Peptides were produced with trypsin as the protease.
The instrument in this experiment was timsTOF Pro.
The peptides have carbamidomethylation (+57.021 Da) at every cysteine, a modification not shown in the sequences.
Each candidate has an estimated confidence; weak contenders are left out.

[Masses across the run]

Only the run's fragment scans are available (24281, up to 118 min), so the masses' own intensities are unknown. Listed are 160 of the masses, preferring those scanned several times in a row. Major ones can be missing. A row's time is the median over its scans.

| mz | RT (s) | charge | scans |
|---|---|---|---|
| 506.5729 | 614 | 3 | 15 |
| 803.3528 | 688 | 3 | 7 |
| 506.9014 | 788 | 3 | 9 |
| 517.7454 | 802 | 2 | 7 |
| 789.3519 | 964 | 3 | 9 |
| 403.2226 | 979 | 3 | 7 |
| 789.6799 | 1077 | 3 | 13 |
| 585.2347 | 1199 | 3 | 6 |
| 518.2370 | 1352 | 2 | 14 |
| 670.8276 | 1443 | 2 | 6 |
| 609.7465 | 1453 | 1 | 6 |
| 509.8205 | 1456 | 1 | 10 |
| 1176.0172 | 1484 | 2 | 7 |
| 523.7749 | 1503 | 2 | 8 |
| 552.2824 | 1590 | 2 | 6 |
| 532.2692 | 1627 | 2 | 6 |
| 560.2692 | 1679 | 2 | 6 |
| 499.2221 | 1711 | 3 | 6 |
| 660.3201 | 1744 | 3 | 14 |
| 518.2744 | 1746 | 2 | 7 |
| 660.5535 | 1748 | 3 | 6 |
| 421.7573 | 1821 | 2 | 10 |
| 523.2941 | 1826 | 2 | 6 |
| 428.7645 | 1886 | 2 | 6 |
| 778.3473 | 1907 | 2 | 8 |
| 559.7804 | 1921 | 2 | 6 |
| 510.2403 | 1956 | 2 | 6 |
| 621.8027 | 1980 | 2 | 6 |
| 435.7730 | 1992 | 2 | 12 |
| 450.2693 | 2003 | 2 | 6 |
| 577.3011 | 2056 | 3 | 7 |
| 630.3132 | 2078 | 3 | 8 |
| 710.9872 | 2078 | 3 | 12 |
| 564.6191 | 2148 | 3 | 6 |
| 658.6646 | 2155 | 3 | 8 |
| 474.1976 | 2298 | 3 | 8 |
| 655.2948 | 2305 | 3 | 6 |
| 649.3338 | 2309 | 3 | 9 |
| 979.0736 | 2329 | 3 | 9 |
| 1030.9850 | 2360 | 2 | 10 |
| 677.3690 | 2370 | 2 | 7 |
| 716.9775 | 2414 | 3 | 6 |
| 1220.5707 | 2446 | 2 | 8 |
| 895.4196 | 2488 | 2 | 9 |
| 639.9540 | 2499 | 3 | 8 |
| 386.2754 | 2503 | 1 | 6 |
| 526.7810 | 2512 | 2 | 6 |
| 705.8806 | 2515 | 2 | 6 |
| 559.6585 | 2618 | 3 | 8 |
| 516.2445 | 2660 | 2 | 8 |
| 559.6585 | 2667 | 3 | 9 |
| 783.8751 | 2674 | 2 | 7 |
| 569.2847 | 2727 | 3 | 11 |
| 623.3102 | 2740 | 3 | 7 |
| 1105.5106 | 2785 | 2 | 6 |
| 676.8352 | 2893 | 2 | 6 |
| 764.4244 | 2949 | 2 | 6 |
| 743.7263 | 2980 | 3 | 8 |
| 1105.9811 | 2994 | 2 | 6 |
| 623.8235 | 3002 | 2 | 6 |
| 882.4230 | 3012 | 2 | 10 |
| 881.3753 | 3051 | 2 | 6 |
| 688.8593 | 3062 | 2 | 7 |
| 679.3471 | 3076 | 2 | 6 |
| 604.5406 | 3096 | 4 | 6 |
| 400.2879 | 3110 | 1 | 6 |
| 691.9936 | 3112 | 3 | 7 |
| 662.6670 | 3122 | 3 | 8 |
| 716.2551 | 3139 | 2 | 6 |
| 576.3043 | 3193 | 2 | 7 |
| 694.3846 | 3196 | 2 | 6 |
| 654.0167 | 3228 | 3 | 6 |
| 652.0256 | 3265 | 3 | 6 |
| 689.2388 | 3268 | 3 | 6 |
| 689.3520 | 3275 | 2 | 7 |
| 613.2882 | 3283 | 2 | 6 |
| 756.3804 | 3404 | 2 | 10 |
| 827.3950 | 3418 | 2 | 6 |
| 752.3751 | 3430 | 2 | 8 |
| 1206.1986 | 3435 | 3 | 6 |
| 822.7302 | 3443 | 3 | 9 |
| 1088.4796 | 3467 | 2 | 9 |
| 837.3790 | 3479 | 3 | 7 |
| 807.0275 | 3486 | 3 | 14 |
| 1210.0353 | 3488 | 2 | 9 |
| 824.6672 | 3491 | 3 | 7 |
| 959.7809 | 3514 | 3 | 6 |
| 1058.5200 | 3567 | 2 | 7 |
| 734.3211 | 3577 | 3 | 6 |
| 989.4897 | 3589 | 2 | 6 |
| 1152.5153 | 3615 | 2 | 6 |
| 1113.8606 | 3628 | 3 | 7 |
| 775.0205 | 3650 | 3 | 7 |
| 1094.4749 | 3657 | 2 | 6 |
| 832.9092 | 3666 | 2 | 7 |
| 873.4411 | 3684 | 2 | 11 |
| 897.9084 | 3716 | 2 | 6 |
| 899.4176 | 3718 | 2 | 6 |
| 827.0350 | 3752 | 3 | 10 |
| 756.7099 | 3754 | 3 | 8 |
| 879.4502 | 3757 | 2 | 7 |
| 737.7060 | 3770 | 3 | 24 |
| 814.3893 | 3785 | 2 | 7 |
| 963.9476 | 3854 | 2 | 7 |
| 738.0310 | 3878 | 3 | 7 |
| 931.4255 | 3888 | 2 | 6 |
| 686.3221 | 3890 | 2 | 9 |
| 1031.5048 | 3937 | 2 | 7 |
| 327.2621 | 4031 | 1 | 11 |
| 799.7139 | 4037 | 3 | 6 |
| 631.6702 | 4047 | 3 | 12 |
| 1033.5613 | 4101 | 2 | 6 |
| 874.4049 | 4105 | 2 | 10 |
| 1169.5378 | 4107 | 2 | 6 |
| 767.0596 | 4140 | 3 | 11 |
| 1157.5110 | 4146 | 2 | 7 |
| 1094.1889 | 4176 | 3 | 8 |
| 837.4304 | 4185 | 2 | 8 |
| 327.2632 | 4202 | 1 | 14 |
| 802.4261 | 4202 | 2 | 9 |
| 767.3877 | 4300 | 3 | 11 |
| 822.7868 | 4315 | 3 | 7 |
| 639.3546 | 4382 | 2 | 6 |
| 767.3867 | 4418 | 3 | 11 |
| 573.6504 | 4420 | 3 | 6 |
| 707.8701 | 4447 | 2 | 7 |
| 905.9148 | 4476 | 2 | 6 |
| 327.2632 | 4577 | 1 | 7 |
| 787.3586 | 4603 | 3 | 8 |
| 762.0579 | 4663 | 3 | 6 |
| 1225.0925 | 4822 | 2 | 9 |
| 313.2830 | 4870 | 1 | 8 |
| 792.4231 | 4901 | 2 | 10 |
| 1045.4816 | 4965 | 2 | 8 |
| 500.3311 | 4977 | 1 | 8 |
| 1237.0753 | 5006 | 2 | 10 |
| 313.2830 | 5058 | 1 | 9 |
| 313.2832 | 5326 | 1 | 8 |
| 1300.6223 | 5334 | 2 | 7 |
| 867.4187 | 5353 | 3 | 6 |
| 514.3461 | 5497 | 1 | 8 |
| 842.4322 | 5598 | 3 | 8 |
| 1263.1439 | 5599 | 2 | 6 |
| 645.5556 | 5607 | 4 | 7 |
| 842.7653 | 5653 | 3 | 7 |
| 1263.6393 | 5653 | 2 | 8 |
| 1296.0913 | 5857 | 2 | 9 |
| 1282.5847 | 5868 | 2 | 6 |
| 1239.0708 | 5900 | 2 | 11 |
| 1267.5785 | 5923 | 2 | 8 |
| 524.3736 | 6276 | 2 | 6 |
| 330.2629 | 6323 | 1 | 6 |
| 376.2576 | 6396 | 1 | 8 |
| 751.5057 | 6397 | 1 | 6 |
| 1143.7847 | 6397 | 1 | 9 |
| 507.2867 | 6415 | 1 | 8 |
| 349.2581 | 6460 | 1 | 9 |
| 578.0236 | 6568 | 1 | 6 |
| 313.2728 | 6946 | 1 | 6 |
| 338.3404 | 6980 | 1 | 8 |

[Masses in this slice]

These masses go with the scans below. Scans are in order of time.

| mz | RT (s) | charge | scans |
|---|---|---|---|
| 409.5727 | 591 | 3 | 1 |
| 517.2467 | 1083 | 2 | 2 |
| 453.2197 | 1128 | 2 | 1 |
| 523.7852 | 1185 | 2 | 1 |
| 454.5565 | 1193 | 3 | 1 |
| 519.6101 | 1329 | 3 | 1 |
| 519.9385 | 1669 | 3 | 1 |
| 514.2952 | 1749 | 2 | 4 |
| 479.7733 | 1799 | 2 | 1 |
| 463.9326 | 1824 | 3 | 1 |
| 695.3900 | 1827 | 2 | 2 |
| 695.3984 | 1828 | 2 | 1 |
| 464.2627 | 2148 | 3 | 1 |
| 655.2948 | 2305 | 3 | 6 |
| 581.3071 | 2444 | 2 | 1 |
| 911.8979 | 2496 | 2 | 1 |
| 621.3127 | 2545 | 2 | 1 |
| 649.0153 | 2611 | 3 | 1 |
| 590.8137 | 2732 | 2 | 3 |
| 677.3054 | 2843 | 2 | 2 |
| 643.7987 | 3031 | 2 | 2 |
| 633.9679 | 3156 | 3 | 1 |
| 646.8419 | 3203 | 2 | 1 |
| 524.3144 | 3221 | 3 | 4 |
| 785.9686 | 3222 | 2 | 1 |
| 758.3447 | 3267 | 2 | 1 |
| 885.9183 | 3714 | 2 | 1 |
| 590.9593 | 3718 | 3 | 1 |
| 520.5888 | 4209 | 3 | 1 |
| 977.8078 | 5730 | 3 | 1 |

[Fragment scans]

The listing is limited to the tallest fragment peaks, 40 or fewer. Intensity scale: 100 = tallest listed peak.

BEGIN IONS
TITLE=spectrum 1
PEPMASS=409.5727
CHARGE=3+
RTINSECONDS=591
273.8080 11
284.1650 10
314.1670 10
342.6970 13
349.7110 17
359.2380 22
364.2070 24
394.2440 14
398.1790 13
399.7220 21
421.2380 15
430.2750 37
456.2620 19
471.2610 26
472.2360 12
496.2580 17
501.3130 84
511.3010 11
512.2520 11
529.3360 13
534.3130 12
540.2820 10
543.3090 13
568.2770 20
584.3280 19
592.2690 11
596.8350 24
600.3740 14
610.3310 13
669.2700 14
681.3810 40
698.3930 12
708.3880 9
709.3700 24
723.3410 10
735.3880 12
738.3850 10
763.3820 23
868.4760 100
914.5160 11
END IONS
Sequence: RRAENVAAALR, 99%
Assigned peaks:
mz,ion
314.1670,b5(2+)
359.2380,y3
430.2750,y4
496.2580,b4-NH3
501.3130,y5
600.3740,y6
708.3880,b6-H2O
709.3700,b6-NH3
868.4760,b8
914.5160,y9

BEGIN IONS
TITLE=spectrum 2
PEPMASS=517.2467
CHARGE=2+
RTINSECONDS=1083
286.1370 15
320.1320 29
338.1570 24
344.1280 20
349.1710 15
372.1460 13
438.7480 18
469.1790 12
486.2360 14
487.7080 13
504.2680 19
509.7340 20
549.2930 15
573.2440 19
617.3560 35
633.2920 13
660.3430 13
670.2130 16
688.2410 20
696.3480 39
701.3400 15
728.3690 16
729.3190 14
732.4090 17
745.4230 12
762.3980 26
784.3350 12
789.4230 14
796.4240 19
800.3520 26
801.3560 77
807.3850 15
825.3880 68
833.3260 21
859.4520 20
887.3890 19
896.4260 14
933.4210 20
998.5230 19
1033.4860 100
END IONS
Sequence: HAEFSLDSK, 99%
Assigned peaks:
mz,ion
320.1320,b3-H2O
349.1710,y3
549.2930,y5
696.3480,y6
800.3520,b7
807.3850,y7-H2O
825.3880,y7
887.3890,b8
896.4260,y8
1033.4860,parent

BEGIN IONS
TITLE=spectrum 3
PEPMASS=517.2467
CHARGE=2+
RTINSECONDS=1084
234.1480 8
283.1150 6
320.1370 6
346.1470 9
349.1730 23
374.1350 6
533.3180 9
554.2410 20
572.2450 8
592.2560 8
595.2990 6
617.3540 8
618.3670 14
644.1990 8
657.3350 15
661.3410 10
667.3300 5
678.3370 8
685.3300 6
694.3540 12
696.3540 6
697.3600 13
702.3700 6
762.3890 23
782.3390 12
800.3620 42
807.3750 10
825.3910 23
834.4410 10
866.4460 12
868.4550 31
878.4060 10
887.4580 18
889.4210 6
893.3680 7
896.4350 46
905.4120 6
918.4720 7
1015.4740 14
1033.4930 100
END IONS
The same precursor as scan 2 and at about the same time. Shared peaks include scan 2's b7, y3, y6, y7 and y8.
Sequence: HAEFSLDSK, 99%
Assigned peaks:
mz,ion
234.1480,y2
320.1370,b3-H2O
349.1730,y3
554.2410,b5-H2O
572.2450,b5
657.3350,a6
667.3300,b6-H2O
678.3370,y6-H2O
685.3300,b6
696.3540,y6
782.3390,b7-H2O
800.3620,b7
807.3750,y7-H2O
825.3910,y7
896.4350,y8
1033.4930,parent

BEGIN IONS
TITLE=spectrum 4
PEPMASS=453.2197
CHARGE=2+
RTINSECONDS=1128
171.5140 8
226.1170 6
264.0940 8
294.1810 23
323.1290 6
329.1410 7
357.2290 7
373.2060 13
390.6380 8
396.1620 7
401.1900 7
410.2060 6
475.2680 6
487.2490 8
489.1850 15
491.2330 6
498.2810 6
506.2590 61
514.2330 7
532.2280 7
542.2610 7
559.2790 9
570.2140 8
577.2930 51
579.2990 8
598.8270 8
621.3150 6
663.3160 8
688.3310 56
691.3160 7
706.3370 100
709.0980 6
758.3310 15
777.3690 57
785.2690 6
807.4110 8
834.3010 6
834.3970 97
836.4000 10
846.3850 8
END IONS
Sequence: AGAEAPDFK, 99%
Assigned peaks:
mz,ion
294.1810,y2
329.1410,b4
506.2590,y4
559.2790,y5-H2O
577.2930,y5
688.3310,y6-H2O
706.3370,y6
777.3690,y7
834.3970,y8

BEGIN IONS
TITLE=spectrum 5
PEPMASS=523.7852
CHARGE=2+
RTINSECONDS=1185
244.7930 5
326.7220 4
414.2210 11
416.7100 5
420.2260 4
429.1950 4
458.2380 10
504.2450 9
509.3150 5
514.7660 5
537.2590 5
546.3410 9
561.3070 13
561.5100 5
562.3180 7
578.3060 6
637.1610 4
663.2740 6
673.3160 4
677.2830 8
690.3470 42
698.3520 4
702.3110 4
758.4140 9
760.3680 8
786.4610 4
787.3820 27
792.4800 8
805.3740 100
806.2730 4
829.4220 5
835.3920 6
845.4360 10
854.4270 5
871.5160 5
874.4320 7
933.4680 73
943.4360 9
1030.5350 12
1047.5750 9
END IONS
Sequence: LKDETVWR, 95%
Assigned peaks:
mz,ion
458.2380,y7-H2O(2+)
561.3070,y4
690.3470,y5
787.3820,y6-H2O
805.3740,y6
854.4270,b7-H2O
933.4680,y7

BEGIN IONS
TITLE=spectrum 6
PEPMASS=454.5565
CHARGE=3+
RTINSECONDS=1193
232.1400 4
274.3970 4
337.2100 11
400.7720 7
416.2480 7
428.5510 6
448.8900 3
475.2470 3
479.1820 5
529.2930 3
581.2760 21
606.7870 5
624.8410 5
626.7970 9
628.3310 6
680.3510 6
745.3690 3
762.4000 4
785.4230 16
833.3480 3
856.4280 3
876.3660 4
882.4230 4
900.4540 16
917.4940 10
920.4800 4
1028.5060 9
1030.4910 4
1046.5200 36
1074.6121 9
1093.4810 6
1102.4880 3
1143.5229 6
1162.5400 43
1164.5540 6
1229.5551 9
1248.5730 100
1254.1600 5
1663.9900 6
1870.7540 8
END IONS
Sequence: ISDEDETRAIGR, 99%
Assigned peaks:
mz,ion
232.1400,y2
337.2100,y6(2+)
448.8900,parent-NH3(3+)
581.2760,y10(2+)
785.4230,y7-NH3
900.4540,y8-NH3
917.4940,y8
1028.5060,y9-H2O
1046.5200,y9
1143.5229,y10-H2O
1248.5730,y11

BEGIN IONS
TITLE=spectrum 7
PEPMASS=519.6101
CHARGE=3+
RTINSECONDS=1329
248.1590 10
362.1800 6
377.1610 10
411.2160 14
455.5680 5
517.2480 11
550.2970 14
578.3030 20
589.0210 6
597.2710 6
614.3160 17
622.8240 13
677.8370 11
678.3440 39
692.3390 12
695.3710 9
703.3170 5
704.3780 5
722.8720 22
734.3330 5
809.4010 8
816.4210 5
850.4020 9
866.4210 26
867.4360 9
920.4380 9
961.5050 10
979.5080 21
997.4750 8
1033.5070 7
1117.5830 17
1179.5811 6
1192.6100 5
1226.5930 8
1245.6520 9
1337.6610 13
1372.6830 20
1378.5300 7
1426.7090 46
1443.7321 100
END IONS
Sequence: IAQQHLGNGNLYTK, 99%
Assigned peaks:
mz,ion
248.1590,y2
411.2160,y3
517.2480,b10(2+)
578.3030,b5
614.3160,y11-NH3(2+)
622.8240,y11(2+)
677.8370,y12-H2O(2+)
678.3440,y6-NH3
695.3710,y6
809.4010,y7
866.4210,y8
961.5050,y9-H2O
979.5080,y9
1033.5070,b10
1226.5930,y11-H2O
1372.6830,y12
1426.7090,y13-NH3
1443.7321,y13

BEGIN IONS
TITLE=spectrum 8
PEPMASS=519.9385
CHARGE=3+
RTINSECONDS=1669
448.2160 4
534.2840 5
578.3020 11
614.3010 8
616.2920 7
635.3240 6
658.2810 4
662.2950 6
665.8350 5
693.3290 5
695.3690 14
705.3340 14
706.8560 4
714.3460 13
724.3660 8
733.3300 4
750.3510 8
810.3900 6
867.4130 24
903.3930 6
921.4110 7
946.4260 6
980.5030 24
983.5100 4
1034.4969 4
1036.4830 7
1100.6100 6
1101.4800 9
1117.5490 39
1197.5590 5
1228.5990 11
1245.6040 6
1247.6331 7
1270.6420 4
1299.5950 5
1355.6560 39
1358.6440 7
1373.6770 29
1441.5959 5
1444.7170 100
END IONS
Relative to scan 7, this peptide measures about 0.99 Da heavier. The peaks in common include that scan's b5 and y6. Moved by the same mass: that scan's b10 to 1034.4969, y7 to 810.3900, y8 to 867.4130, y9 to 980.5030, y12 to 1373.6770.
Sequence: IAQQHLGN(+0.98)GNLYTK, 98%
Assigned peaks:
mz,ion
448.2160,GNLY internal
578.3020,b5
614.3010,y11-H2O(2+)
695.3690,y6
714.3460,y13-NH3(2+)
810.3900,y7
867.4130,y8
980.5030,y9
1034.4969,b10
1117.5490,y10
1228.5990,y11-NH3
1245.6040,y11
1355.6560,y12-H2O
1373.6770,y12
1444.7170,y13

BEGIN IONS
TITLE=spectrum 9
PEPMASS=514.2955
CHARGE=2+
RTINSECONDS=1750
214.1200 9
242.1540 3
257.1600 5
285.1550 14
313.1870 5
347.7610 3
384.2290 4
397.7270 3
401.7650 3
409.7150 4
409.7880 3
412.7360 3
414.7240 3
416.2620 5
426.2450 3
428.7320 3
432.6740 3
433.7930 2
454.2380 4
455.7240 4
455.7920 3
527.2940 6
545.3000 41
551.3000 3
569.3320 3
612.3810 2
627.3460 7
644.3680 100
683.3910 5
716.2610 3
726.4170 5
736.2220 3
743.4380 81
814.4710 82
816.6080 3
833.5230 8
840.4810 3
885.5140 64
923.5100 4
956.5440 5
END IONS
Sequence: AAAAVVEQIR, 99%
Assigned peaks:
mz,ion
214.1200,b3
257.1600,a4
285.1550,b4
313.1870,AAAV internal
384.2290,b5
416.2620,y3
527.2940,y4-H2O
545.3000,y4
627.3460,y5-NH3
644.3680,y5
726.4170,y6-NH3
743.4380,y6
814.4710,y7
885.5140,y8
956.5440,y9

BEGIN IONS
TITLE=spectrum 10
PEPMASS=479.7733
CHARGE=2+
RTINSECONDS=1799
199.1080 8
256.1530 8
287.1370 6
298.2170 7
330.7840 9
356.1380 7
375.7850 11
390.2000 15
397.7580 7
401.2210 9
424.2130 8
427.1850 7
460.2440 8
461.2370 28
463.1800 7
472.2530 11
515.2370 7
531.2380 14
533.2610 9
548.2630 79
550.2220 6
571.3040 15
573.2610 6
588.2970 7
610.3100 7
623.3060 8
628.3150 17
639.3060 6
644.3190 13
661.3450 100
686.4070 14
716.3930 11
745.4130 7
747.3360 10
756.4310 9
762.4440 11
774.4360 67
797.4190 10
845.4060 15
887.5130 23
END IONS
Sequence: ALLISAQDK, 90%
Assigned peaks:
mz,ion
287.1370,SAQ internal
298.2170,b3
390.2000,y3
461.2370,y4
531.2380,y5-NH3
548.2630,y5
644.3190,y6-NH3
661.3450,y6
756.4310,y7-H2O
774.4360,y7
887.5130,y8

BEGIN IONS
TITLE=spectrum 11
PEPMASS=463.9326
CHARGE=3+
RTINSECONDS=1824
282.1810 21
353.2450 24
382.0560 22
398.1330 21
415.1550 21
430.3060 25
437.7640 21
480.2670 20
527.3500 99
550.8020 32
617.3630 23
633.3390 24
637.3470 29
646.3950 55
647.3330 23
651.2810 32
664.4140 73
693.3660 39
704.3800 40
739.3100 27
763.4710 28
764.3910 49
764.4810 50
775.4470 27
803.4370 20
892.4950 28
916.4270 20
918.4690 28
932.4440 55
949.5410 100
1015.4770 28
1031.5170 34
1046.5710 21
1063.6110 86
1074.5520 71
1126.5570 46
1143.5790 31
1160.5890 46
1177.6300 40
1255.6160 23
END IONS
Sequence: VLNNGEVHPLAVK, 99%
Assigned peaks:
mz,ion
282.1810,PLA internal
415.1550,NNGE internal
430.3060,y4
437.7640,y8-H2O(2+)
527.3500,y5
637.3470,y12-NH3(2+)
664.4140,y6
763.4710,y7
949.5410,y9
1046.5710,y10-NH3
1160.5890,y11-NH3
1177.6300,y11

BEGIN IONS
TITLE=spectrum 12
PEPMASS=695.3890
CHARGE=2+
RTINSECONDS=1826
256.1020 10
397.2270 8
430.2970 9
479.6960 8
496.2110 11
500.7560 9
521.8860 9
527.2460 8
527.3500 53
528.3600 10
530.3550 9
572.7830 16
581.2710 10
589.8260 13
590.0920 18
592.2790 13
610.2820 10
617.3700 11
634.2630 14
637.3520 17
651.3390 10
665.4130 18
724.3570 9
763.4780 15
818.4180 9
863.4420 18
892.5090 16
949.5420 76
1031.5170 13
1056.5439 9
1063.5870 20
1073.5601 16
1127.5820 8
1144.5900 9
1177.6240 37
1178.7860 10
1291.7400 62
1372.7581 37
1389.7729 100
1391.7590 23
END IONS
The same neutral mass as scan 11, in a different charge state and at about the same time. Shared peaks include scan 11's y4, y5, y7, y9 and y11.
Sequence: VLNNGEVHPLAVK, 99%
Assigned peaks:
mz,ion
430.2970,y4
527.3500,y5
610.2820,b6-NH3
637.3520,y12-NH3(2+)
763.4780,y7
863.4420,b8
892.5090,y8
949.5420,y9
1056.5439,b10-NH3
1063.5870,y10
1073.5601,b10
1127.5820,b11-NH3
1144.5900,b11
1177.6240,y11
1389.7729,parent

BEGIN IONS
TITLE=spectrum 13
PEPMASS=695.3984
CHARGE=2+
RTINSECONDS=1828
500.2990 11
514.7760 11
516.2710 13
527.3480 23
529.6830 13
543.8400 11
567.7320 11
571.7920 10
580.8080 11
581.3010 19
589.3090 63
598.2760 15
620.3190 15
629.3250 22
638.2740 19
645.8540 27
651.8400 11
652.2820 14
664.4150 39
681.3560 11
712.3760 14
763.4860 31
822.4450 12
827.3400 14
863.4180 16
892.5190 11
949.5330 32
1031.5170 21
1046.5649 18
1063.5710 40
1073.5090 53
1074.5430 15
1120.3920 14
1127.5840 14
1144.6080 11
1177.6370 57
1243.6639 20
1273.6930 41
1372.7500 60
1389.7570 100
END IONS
Same neutral mass as scan 11, at another charge and at about the same time. Recurring here: that scan's y5, y6, y7, y9 and y11.
Sequence: VLNNGEVHPLAVK, 99%
Assigned peaks:
mz,ion
527.3480,y5
580.8080,y11-NH3(2+)
589.3090,y11(2+)
645.8540,y12(2+)
664.4150,y6
763.4860,y7
863.4180,b8
892.5190,y8
949.5330,y9
1046.5649,y10-NH3
1063.5710,y10
1127.5840,b11-NH3
1144.6080,b11
1177.6370,y11
1243.6639,b12
1273.6930,y12-NH3

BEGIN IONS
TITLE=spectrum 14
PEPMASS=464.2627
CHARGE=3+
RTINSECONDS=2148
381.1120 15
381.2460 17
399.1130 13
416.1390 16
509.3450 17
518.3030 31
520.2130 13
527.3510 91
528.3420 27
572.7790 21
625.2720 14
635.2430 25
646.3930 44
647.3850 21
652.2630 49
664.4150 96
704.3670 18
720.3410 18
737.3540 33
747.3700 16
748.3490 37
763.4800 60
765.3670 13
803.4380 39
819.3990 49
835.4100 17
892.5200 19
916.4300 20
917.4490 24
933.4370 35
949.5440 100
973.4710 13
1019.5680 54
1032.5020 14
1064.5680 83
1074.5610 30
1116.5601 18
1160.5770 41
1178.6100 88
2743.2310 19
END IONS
Relative to scan 13, this peptide measures about 0.98 Da heavier. Shared peaks include that scan's y5, y6, y7, y8 and y9. Moved by the same mass: scan 13's y10 to 1064.5680, y11 to 1178.6100.
Sequence: VLNN(+0.98)GEVHPLAVK, 90%
Assigned peaks:
mz,ion
381.2460,PLAV internal
416.1390,NN(+0.98)GE internal
527.3510,y5
647.3850,y6-NH3
664.4150,y6
763.4800,y7
892.5200,y8
949.5440,y9
1064.5680,y10
1074.5610,b10
1178.6100,y11

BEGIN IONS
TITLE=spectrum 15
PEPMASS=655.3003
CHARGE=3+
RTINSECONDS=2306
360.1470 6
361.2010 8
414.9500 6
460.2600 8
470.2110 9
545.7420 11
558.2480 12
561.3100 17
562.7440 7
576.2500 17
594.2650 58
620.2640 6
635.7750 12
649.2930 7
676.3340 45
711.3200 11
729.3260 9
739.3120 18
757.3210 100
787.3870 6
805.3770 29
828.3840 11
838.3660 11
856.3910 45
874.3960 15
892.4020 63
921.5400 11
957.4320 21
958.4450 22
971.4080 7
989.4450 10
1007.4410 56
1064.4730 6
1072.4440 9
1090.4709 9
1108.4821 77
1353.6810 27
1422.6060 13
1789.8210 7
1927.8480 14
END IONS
Sequence: HPTNSGYVTDSEDTVWR, 99%
Assigned peaks:
mz,ion
360.1470,TNSG internal
361.2010,y2
460.2600,y3
470.2110,b9-H2O(2+)
545.7420,y9-H2O(2+)
561.3100,y4
576.2500,b6-H2O
594.2650,b6
620.2640,PTNSGY internal
635.7750,b12-H2O(2+)
649.2930,parent-H2O(3+)
676.3340,y5
729.3260,a7
739.3120,b7-H2O
757.3210,b7
805.3770,y6
838.3660,b8-H2O
856.3910,b8
874.3960,y7-H2O
892.4020,y7
957.4320,b9
989.4450,y8-H2O
1007.4410,y8
1072.4440,b10
1090.4709,y9-H2O
1108.4821,y9

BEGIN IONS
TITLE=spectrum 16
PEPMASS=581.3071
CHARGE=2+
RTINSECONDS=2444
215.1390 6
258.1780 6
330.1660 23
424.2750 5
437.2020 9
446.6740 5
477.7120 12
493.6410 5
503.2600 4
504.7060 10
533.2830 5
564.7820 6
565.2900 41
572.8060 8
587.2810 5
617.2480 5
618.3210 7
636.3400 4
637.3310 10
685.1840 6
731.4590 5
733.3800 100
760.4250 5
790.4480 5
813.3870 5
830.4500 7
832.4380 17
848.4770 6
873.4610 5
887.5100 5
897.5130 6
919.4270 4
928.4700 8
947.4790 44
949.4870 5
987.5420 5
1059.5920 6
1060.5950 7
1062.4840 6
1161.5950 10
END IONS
Sequence: LTDVISQTER, 90%
Assigned peaks:
mz,ion
215.1390,b2
330.1660,b3
733.3800,y6
947.4790,y8

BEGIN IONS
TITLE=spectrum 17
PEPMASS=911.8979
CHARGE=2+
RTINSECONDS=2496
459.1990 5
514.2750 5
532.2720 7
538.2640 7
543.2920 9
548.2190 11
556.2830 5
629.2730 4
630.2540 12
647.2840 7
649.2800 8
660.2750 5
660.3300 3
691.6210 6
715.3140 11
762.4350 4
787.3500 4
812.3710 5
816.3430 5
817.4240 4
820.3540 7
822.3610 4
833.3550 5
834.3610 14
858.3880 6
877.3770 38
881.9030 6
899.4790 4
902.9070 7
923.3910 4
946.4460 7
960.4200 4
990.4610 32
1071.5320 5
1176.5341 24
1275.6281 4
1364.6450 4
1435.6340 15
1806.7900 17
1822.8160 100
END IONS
Sequence: AQTSCVWLGCGAEGGAAK, 90%
Assigned peaks:
mz,ion
532.2720,y6
548.2190,b5
629.2730,b6-H2O
630.2540,b6-NH3
647.2840,b6
660.3300,y8
812.3710,y16(2+)
816.3430,b7-NH3
820.3540,y9
833.3550,b7
877.3770,y10
902.9070,parent-H2O(2+)
946.4460,b8
990.4610,y11
1176.5341,y12
1275.6281,y13
1435.6340,y14
1822.8160,parent

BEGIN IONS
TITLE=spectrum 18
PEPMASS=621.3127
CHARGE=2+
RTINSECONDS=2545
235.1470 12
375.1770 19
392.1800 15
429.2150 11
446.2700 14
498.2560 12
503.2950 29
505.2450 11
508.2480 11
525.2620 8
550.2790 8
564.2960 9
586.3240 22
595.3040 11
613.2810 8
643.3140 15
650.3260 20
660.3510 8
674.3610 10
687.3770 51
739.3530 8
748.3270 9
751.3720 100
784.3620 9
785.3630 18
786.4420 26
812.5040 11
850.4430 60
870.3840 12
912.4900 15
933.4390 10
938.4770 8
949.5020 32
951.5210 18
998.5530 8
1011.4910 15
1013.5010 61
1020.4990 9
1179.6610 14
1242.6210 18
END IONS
Sequence: DIYVTM(+15.99)GGLTR, 99%
Assigned peaks:
mz,ion
392.1800,b3
446.2700,y4
498.2560,y9-H2O(2+)
503.2950,y5
586.3240,y6-CH4SO
650.3260,y6
687.3770,y7-CH4SO
751.3720,y7
786.4420,y8-CH4SO
850.4430,y8
949.5020,y9-CH4SO
1013.5010,y9

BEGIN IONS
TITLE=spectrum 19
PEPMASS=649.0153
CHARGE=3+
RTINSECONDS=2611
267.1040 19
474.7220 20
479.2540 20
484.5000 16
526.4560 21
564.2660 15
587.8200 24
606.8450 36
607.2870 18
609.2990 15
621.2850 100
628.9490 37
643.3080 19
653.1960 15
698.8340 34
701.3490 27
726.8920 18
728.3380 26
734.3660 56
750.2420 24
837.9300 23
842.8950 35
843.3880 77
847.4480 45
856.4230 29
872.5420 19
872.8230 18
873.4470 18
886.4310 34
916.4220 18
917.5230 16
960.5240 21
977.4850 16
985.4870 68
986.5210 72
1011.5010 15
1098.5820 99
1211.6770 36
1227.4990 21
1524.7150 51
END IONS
Sequence: RVSQTEANVLLIGESGSGK, 90%
Assigned peaks:
mz,ion
564.2660,y6
621.2850,y7
701.3490,b6
734.3660,y8
847.4480,y9
886.4310,b8
960.5240,y10
985.4870,b9
1098.5820,b10
1211.6770,b11

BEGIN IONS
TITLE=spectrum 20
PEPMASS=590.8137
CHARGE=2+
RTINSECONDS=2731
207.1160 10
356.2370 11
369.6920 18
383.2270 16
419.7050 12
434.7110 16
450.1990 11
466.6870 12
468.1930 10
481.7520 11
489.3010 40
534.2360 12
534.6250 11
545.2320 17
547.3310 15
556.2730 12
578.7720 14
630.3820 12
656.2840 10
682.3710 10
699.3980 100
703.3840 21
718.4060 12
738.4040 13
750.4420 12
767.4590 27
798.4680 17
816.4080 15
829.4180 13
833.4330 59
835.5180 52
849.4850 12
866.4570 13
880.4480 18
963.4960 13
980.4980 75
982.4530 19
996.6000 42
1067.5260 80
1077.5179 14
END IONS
Sequence: LSFDQTASLAK, 99%
Assigned peaks:
mz,ion
481.7520,y9-H2O(2+)
489.3010,y5
718.4060,y7
816.4080,y8-NH3
833.4330,y8
980.4980,y9
1067.5260,y10
Probable second peptide in the scan: SPVVVPAGVEVK [z=2] - b4 383.2270, y7 699.3980, y8 798.4680, y10 996.6000

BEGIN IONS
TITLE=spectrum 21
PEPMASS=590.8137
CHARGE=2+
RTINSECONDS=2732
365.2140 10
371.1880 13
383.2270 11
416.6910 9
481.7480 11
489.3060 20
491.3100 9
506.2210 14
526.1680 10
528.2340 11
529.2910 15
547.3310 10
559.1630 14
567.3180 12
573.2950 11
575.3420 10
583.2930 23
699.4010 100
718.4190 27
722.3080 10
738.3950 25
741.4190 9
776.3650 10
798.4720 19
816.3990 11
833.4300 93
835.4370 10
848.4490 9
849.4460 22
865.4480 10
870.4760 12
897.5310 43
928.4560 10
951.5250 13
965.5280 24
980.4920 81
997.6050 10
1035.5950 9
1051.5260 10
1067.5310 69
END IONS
Same precursor as scan 20 and at about the same time. The peaks in common include scan 20's y5, y7, y8, y9 and y10.
Sequence: LSFDQTASLAK, 99%
Assigned peaks:
mz,ion
481.7480,y9-H2O(2+)
489.3060,y5
718.4190,y7
816.3990,y8-NH3
833.4300,y8
980.4920,y9
1067.5310,y10
Probable second peptide in the scan: SPVVVPAGVEVK [z=2] - b4 383.2270, y7 699.4010, y8 798.4720, y9 897.5310

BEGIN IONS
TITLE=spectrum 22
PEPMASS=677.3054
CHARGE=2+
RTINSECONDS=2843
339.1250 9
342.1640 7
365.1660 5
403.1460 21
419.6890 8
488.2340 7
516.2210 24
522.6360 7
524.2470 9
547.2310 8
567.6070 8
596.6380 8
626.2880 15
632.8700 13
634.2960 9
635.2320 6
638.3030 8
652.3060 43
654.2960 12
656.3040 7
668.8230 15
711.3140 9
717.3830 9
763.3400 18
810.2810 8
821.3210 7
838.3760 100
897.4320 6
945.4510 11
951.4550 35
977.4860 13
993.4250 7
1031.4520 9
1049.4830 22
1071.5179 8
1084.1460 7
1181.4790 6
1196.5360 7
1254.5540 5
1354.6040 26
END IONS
Sequence: TGDELWQYDAR, 99%
Assigned peaks:
mz,ion
403.1460,b4
419.6890,y6(2+)
488.2340,a5
516.2210,b5
524.2470,y4
634.2960,y5-H2O
652.3060,y5
838.3760,y6
951.4550,y7
993.4250,b8

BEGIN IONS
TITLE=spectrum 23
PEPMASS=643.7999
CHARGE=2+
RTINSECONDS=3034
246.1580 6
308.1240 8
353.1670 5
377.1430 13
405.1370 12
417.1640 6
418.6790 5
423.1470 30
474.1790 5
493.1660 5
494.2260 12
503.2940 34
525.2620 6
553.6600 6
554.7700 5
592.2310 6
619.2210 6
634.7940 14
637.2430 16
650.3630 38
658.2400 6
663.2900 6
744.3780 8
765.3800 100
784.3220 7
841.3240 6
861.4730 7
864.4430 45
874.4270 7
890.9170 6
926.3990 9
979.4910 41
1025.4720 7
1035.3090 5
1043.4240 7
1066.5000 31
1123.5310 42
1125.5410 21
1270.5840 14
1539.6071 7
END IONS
Sequence: YGSDVDFGSLAR, 99%
Assigned peaks:
mz,ion
246.1580,y2
308.1240,b3
405.1370,b4-H2O
423.1470,b4
503.2940,y5
619.2210,b6-H2O
634.7940,parent-H2O(2+)
637.2430,b6
650.3630,y6
765.3800,y7
784.3220,b7
841.3240,b8
864.4430,y8
979.4910,y9
1066.5000,y10
1123.5310,y11

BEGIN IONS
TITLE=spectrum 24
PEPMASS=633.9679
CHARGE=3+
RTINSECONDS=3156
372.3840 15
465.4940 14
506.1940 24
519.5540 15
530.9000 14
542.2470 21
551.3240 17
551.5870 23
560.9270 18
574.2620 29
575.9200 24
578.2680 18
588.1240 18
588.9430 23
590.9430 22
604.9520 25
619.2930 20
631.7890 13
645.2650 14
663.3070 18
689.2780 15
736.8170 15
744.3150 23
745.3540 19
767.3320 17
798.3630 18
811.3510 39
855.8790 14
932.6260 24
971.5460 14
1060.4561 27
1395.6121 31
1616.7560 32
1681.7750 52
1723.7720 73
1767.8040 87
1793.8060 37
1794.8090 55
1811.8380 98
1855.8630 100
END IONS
Sequence: unidentified

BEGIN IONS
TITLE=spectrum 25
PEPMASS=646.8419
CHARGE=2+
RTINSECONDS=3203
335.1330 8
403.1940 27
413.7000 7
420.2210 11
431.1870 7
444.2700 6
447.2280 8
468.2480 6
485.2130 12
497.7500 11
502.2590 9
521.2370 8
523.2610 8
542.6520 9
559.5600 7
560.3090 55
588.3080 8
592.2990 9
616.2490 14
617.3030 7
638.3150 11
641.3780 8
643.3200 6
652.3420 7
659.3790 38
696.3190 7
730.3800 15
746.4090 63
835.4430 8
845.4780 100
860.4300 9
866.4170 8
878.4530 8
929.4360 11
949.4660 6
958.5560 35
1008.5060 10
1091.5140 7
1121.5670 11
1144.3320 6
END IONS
Sequence: GNYIVSVGNLTR, 90%
Assigned peaks:
mz,ion
335.1330,b3
431.1870,b4-NH3
560.3090,y5
659.3790,y6
746.4090,y7
845.4780,y8
958.5560,y9

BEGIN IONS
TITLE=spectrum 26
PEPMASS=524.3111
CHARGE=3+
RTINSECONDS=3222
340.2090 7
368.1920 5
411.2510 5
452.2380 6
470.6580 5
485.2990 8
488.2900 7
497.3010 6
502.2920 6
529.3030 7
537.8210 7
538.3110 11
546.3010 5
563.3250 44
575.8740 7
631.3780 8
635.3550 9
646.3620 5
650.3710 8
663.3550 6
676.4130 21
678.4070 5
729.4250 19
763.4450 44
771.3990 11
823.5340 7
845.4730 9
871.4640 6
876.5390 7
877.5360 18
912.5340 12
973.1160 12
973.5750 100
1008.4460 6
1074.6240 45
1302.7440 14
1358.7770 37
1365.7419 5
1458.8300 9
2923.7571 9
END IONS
Sequence: IVGAGVTPLSIPYRK, 99%
Assigned peaks:
mz,ion
497.3010,b6
529.3030,y9-NH3(2+)
537.8210,y9(2+)
546.3010,y4-NH3
563.3250,y4
676.4130,y5
729.4250,y14(2+)
763.4450,y6
876.5390,y7
973.5750,y8
1074.6240,y9
1358.7770,y13

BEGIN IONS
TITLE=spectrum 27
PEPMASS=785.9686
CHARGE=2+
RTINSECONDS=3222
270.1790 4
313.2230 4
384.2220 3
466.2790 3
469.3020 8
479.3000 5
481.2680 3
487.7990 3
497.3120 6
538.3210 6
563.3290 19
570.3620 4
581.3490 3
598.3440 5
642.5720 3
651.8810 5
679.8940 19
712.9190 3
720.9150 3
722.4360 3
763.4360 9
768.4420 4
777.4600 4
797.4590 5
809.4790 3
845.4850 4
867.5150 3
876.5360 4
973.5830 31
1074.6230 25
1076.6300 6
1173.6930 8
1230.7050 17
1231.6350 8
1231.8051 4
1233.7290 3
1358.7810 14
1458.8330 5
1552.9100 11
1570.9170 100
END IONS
Same neutral mass as scan 26, in a different charge state and at about the same time. The peaks in common include that scan's b6, y4, y6, y7, y8, y9 and y13.
Sequence: IVGAGVTPLSIPYRK, 99%
Assigned peaks:
mz,ion
270.1790,b3
466.2790,y3
479.3000,b6-H2O
497.3120,b6
563.3290,y4
570.3620,a7
598.3440,b7
679.8940,y13(2+)
712.9190,b14(2+)
720.9150,y14-NH3(2+)
763.4360,y6
777.4600,parent-NH3(2+)
876.5360,y7
973.5830,y8
1074.6230,y9
1173.6930,y10
1230.7050,y11
1358.7810,y13

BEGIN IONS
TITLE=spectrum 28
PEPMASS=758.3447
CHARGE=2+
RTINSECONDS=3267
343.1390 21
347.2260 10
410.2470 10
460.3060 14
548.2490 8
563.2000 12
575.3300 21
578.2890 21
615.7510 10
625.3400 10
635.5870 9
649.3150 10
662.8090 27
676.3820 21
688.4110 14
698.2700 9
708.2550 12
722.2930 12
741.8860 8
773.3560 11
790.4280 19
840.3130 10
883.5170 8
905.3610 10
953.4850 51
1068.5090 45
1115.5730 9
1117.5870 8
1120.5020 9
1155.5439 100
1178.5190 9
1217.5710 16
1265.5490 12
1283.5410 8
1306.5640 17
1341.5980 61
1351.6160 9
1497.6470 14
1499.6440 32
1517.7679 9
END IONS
Sequence: SSWSDYNTDLISK, 99%
Assigned peaks:
mz,ion
343.1390,b3-H2O
347.2260,y3
460.3060,y4
563.2000,b5
575.3300,y5
578.2890,y10(2+)
662.8090,y11-NH3(2+)
676.3820,y6
708.2550,b6-H2O
790.4280,y7
840.3130,b7
953.4850,y8
1068.5090,y9
1155.5439,y10
1265.5490,b11-NH3
1341.5980,y11

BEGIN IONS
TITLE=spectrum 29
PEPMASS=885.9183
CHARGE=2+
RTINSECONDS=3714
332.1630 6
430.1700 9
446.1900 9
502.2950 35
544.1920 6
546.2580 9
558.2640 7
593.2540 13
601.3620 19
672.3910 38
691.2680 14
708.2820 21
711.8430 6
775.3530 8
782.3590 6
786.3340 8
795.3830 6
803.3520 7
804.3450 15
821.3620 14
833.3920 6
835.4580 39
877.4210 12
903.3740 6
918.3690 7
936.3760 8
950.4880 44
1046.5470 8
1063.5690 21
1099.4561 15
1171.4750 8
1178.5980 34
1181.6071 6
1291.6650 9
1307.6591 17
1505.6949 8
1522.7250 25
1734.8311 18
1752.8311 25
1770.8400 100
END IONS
Sequence: FTTNEDIDYAVNQIK, 99%
Assigned peaks:
mz,ion
332.1630,b3-H2O
502.2950,y4
593.2540,b5
601.3620,y5
672.3910,y6
708.2820,b6
803.3520,b7-H2O
804.3450,b7-NH3
821.3620,b7
835.4580,y7
877.4210,parent-NH3(2+)
918.3690,b8-H2O
936.3760,b8
950.4880,y8
1046.5470,y9-NH3
1063.5690,y9
1099.4561,b9
1178.5980,y10
1505.6949,y13-NH3
1522.7250,y13
1770.8400,parent

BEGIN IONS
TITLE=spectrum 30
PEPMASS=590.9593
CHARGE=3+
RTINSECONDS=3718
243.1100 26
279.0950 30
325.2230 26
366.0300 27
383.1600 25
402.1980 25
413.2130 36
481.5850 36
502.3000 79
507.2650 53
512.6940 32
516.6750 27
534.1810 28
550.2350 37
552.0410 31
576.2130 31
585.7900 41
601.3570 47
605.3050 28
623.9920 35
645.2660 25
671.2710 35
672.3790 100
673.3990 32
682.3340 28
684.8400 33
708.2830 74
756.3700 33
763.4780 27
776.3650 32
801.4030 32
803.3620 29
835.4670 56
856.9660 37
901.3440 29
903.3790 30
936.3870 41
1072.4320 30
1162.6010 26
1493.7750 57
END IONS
Same neutral mass as scan 29, in a different charge state and at about the same time. The peaks in common include scan 29's b6, b8, y4, y5 and y7.
Sequence: FTTNEDIDYAVNQIK, 90%
Assigned peaks:
mz,ion
413.2130,AVNQ internal
502.3000,y4
601.3570,y5
708.2830,b6
803.3620,b7-H2O
835.4670,y7
936.3870,b8

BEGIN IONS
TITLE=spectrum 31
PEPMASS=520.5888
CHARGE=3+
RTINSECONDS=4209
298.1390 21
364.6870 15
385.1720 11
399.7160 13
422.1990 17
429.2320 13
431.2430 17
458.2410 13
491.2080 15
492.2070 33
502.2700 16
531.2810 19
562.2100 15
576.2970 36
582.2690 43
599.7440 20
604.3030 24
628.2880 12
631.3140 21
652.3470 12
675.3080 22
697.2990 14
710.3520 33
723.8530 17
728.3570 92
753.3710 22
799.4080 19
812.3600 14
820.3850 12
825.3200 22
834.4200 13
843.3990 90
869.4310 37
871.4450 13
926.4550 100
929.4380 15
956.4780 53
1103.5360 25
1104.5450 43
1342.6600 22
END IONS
Sequence: IDDLFIDPEAFHK, 99%
Assigned peaks:
mz,ion
298.1390,PEA internal
364.6870,y6(2+)
422.1990,y7(2+)
431.2430,y3
491.2080,DDLF internal
502.2700,y4
576.2970,a5
604.3030,b5
631.3140,y5
710.3520,y6-H2O
723.8530,y12(2+)
728.3570,y6
843.3990,y7
929.4380,b8
956.4780,y8
1103.5360,y9

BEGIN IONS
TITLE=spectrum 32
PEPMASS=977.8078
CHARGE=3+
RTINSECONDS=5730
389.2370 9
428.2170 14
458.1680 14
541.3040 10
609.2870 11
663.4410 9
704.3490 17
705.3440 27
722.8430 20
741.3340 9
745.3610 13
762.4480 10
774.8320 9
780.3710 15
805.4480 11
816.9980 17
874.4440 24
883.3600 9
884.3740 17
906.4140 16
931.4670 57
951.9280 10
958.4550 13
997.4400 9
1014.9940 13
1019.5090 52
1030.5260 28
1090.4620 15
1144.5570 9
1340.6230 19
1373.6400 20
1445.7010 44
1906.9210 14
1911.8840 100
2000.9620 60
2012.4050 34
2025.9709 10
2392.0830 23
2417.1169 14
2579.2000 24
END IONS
Sequence: GILAGEYDSLPEQAFYM(+15.99)VGGIDEAIEK, 90%
Assigned peaks:
mz,ion
389.2370,y3
458.1680,FYM(+15.99) internal
541.3040,b6
704.3490,b7
874.4440,y8
906.4140,b9
931.4670,y9
1019.5090,b10
1030.5260,y10
1340.6230,y12
1373.6400,b13
2000.9620,b18
2025.9709,y18

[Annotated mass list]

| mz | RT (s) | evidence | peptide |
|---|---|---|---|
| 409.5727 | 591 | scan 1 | RRAENVAAALR |
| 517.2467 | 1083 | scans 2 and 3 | HAEFSLDSK |
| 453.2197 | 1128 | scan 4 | AGAEAPDFK |
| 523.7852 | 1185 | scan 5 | LKDETVWR |
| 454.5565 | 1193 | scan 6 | ISDEDETRAIGR |
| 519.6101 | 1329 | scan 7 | IAQQHLGNGNLYTK |
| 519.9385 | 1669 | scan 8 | IAQQHLGN(+0.98)GNLYTK |
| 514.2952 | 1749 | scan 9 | AAAAVVEQIR |
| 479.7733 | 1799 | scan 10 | ALLISAQDK |
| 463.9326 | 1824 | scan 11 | VLNNGEVHPLAVK |
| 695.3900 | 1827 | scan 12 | VLNNGEVHPLAVK |
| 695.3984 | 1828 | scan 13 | VLNNGEVHPLAVK |
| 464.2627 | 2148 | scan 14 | VLNN(+0.98)GEVHPLAVK |
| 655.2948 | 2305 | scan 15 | HPTNSGYVTDSEDTVWR |
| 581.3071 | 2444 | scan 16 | LTDVISQTER |
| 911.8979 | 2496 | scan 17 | AQTSCVWLGCGAEGGAAK |
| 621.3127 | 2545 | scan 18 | DIYVTM(+15.99)GGLTR |
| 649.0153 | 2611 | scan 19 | RVSQTEANVLLIGESGSGK |
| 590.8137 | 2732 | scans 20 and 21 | LSFDQTASLAK |
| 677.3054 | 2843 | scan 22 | TGDELWQYDAR |
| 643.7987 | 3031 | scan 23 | YGSDVDFGSLAR |
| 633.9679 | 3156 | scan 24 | unassigned |
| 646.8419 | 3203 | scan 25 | GNYIVSVGNLTR |
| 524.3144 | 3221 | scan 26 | IVGAGVTPLSIPYRK |
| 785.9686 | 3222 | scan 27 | IVGAGVTPLSIPYRK |
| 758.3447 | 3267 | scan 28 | SSWSDYNTDLISK |
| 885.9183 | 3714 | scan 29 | FTTNEDIDYAVNQIK |
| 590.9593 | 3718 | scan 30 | FTTNEDIDYAVNQIK |
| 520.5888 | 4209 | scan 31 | IDDLFIDPEAFHK |
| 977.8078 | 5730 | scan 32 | GILAGEYDSLPEQAFYM(+15.99)VGGIDEAIEK |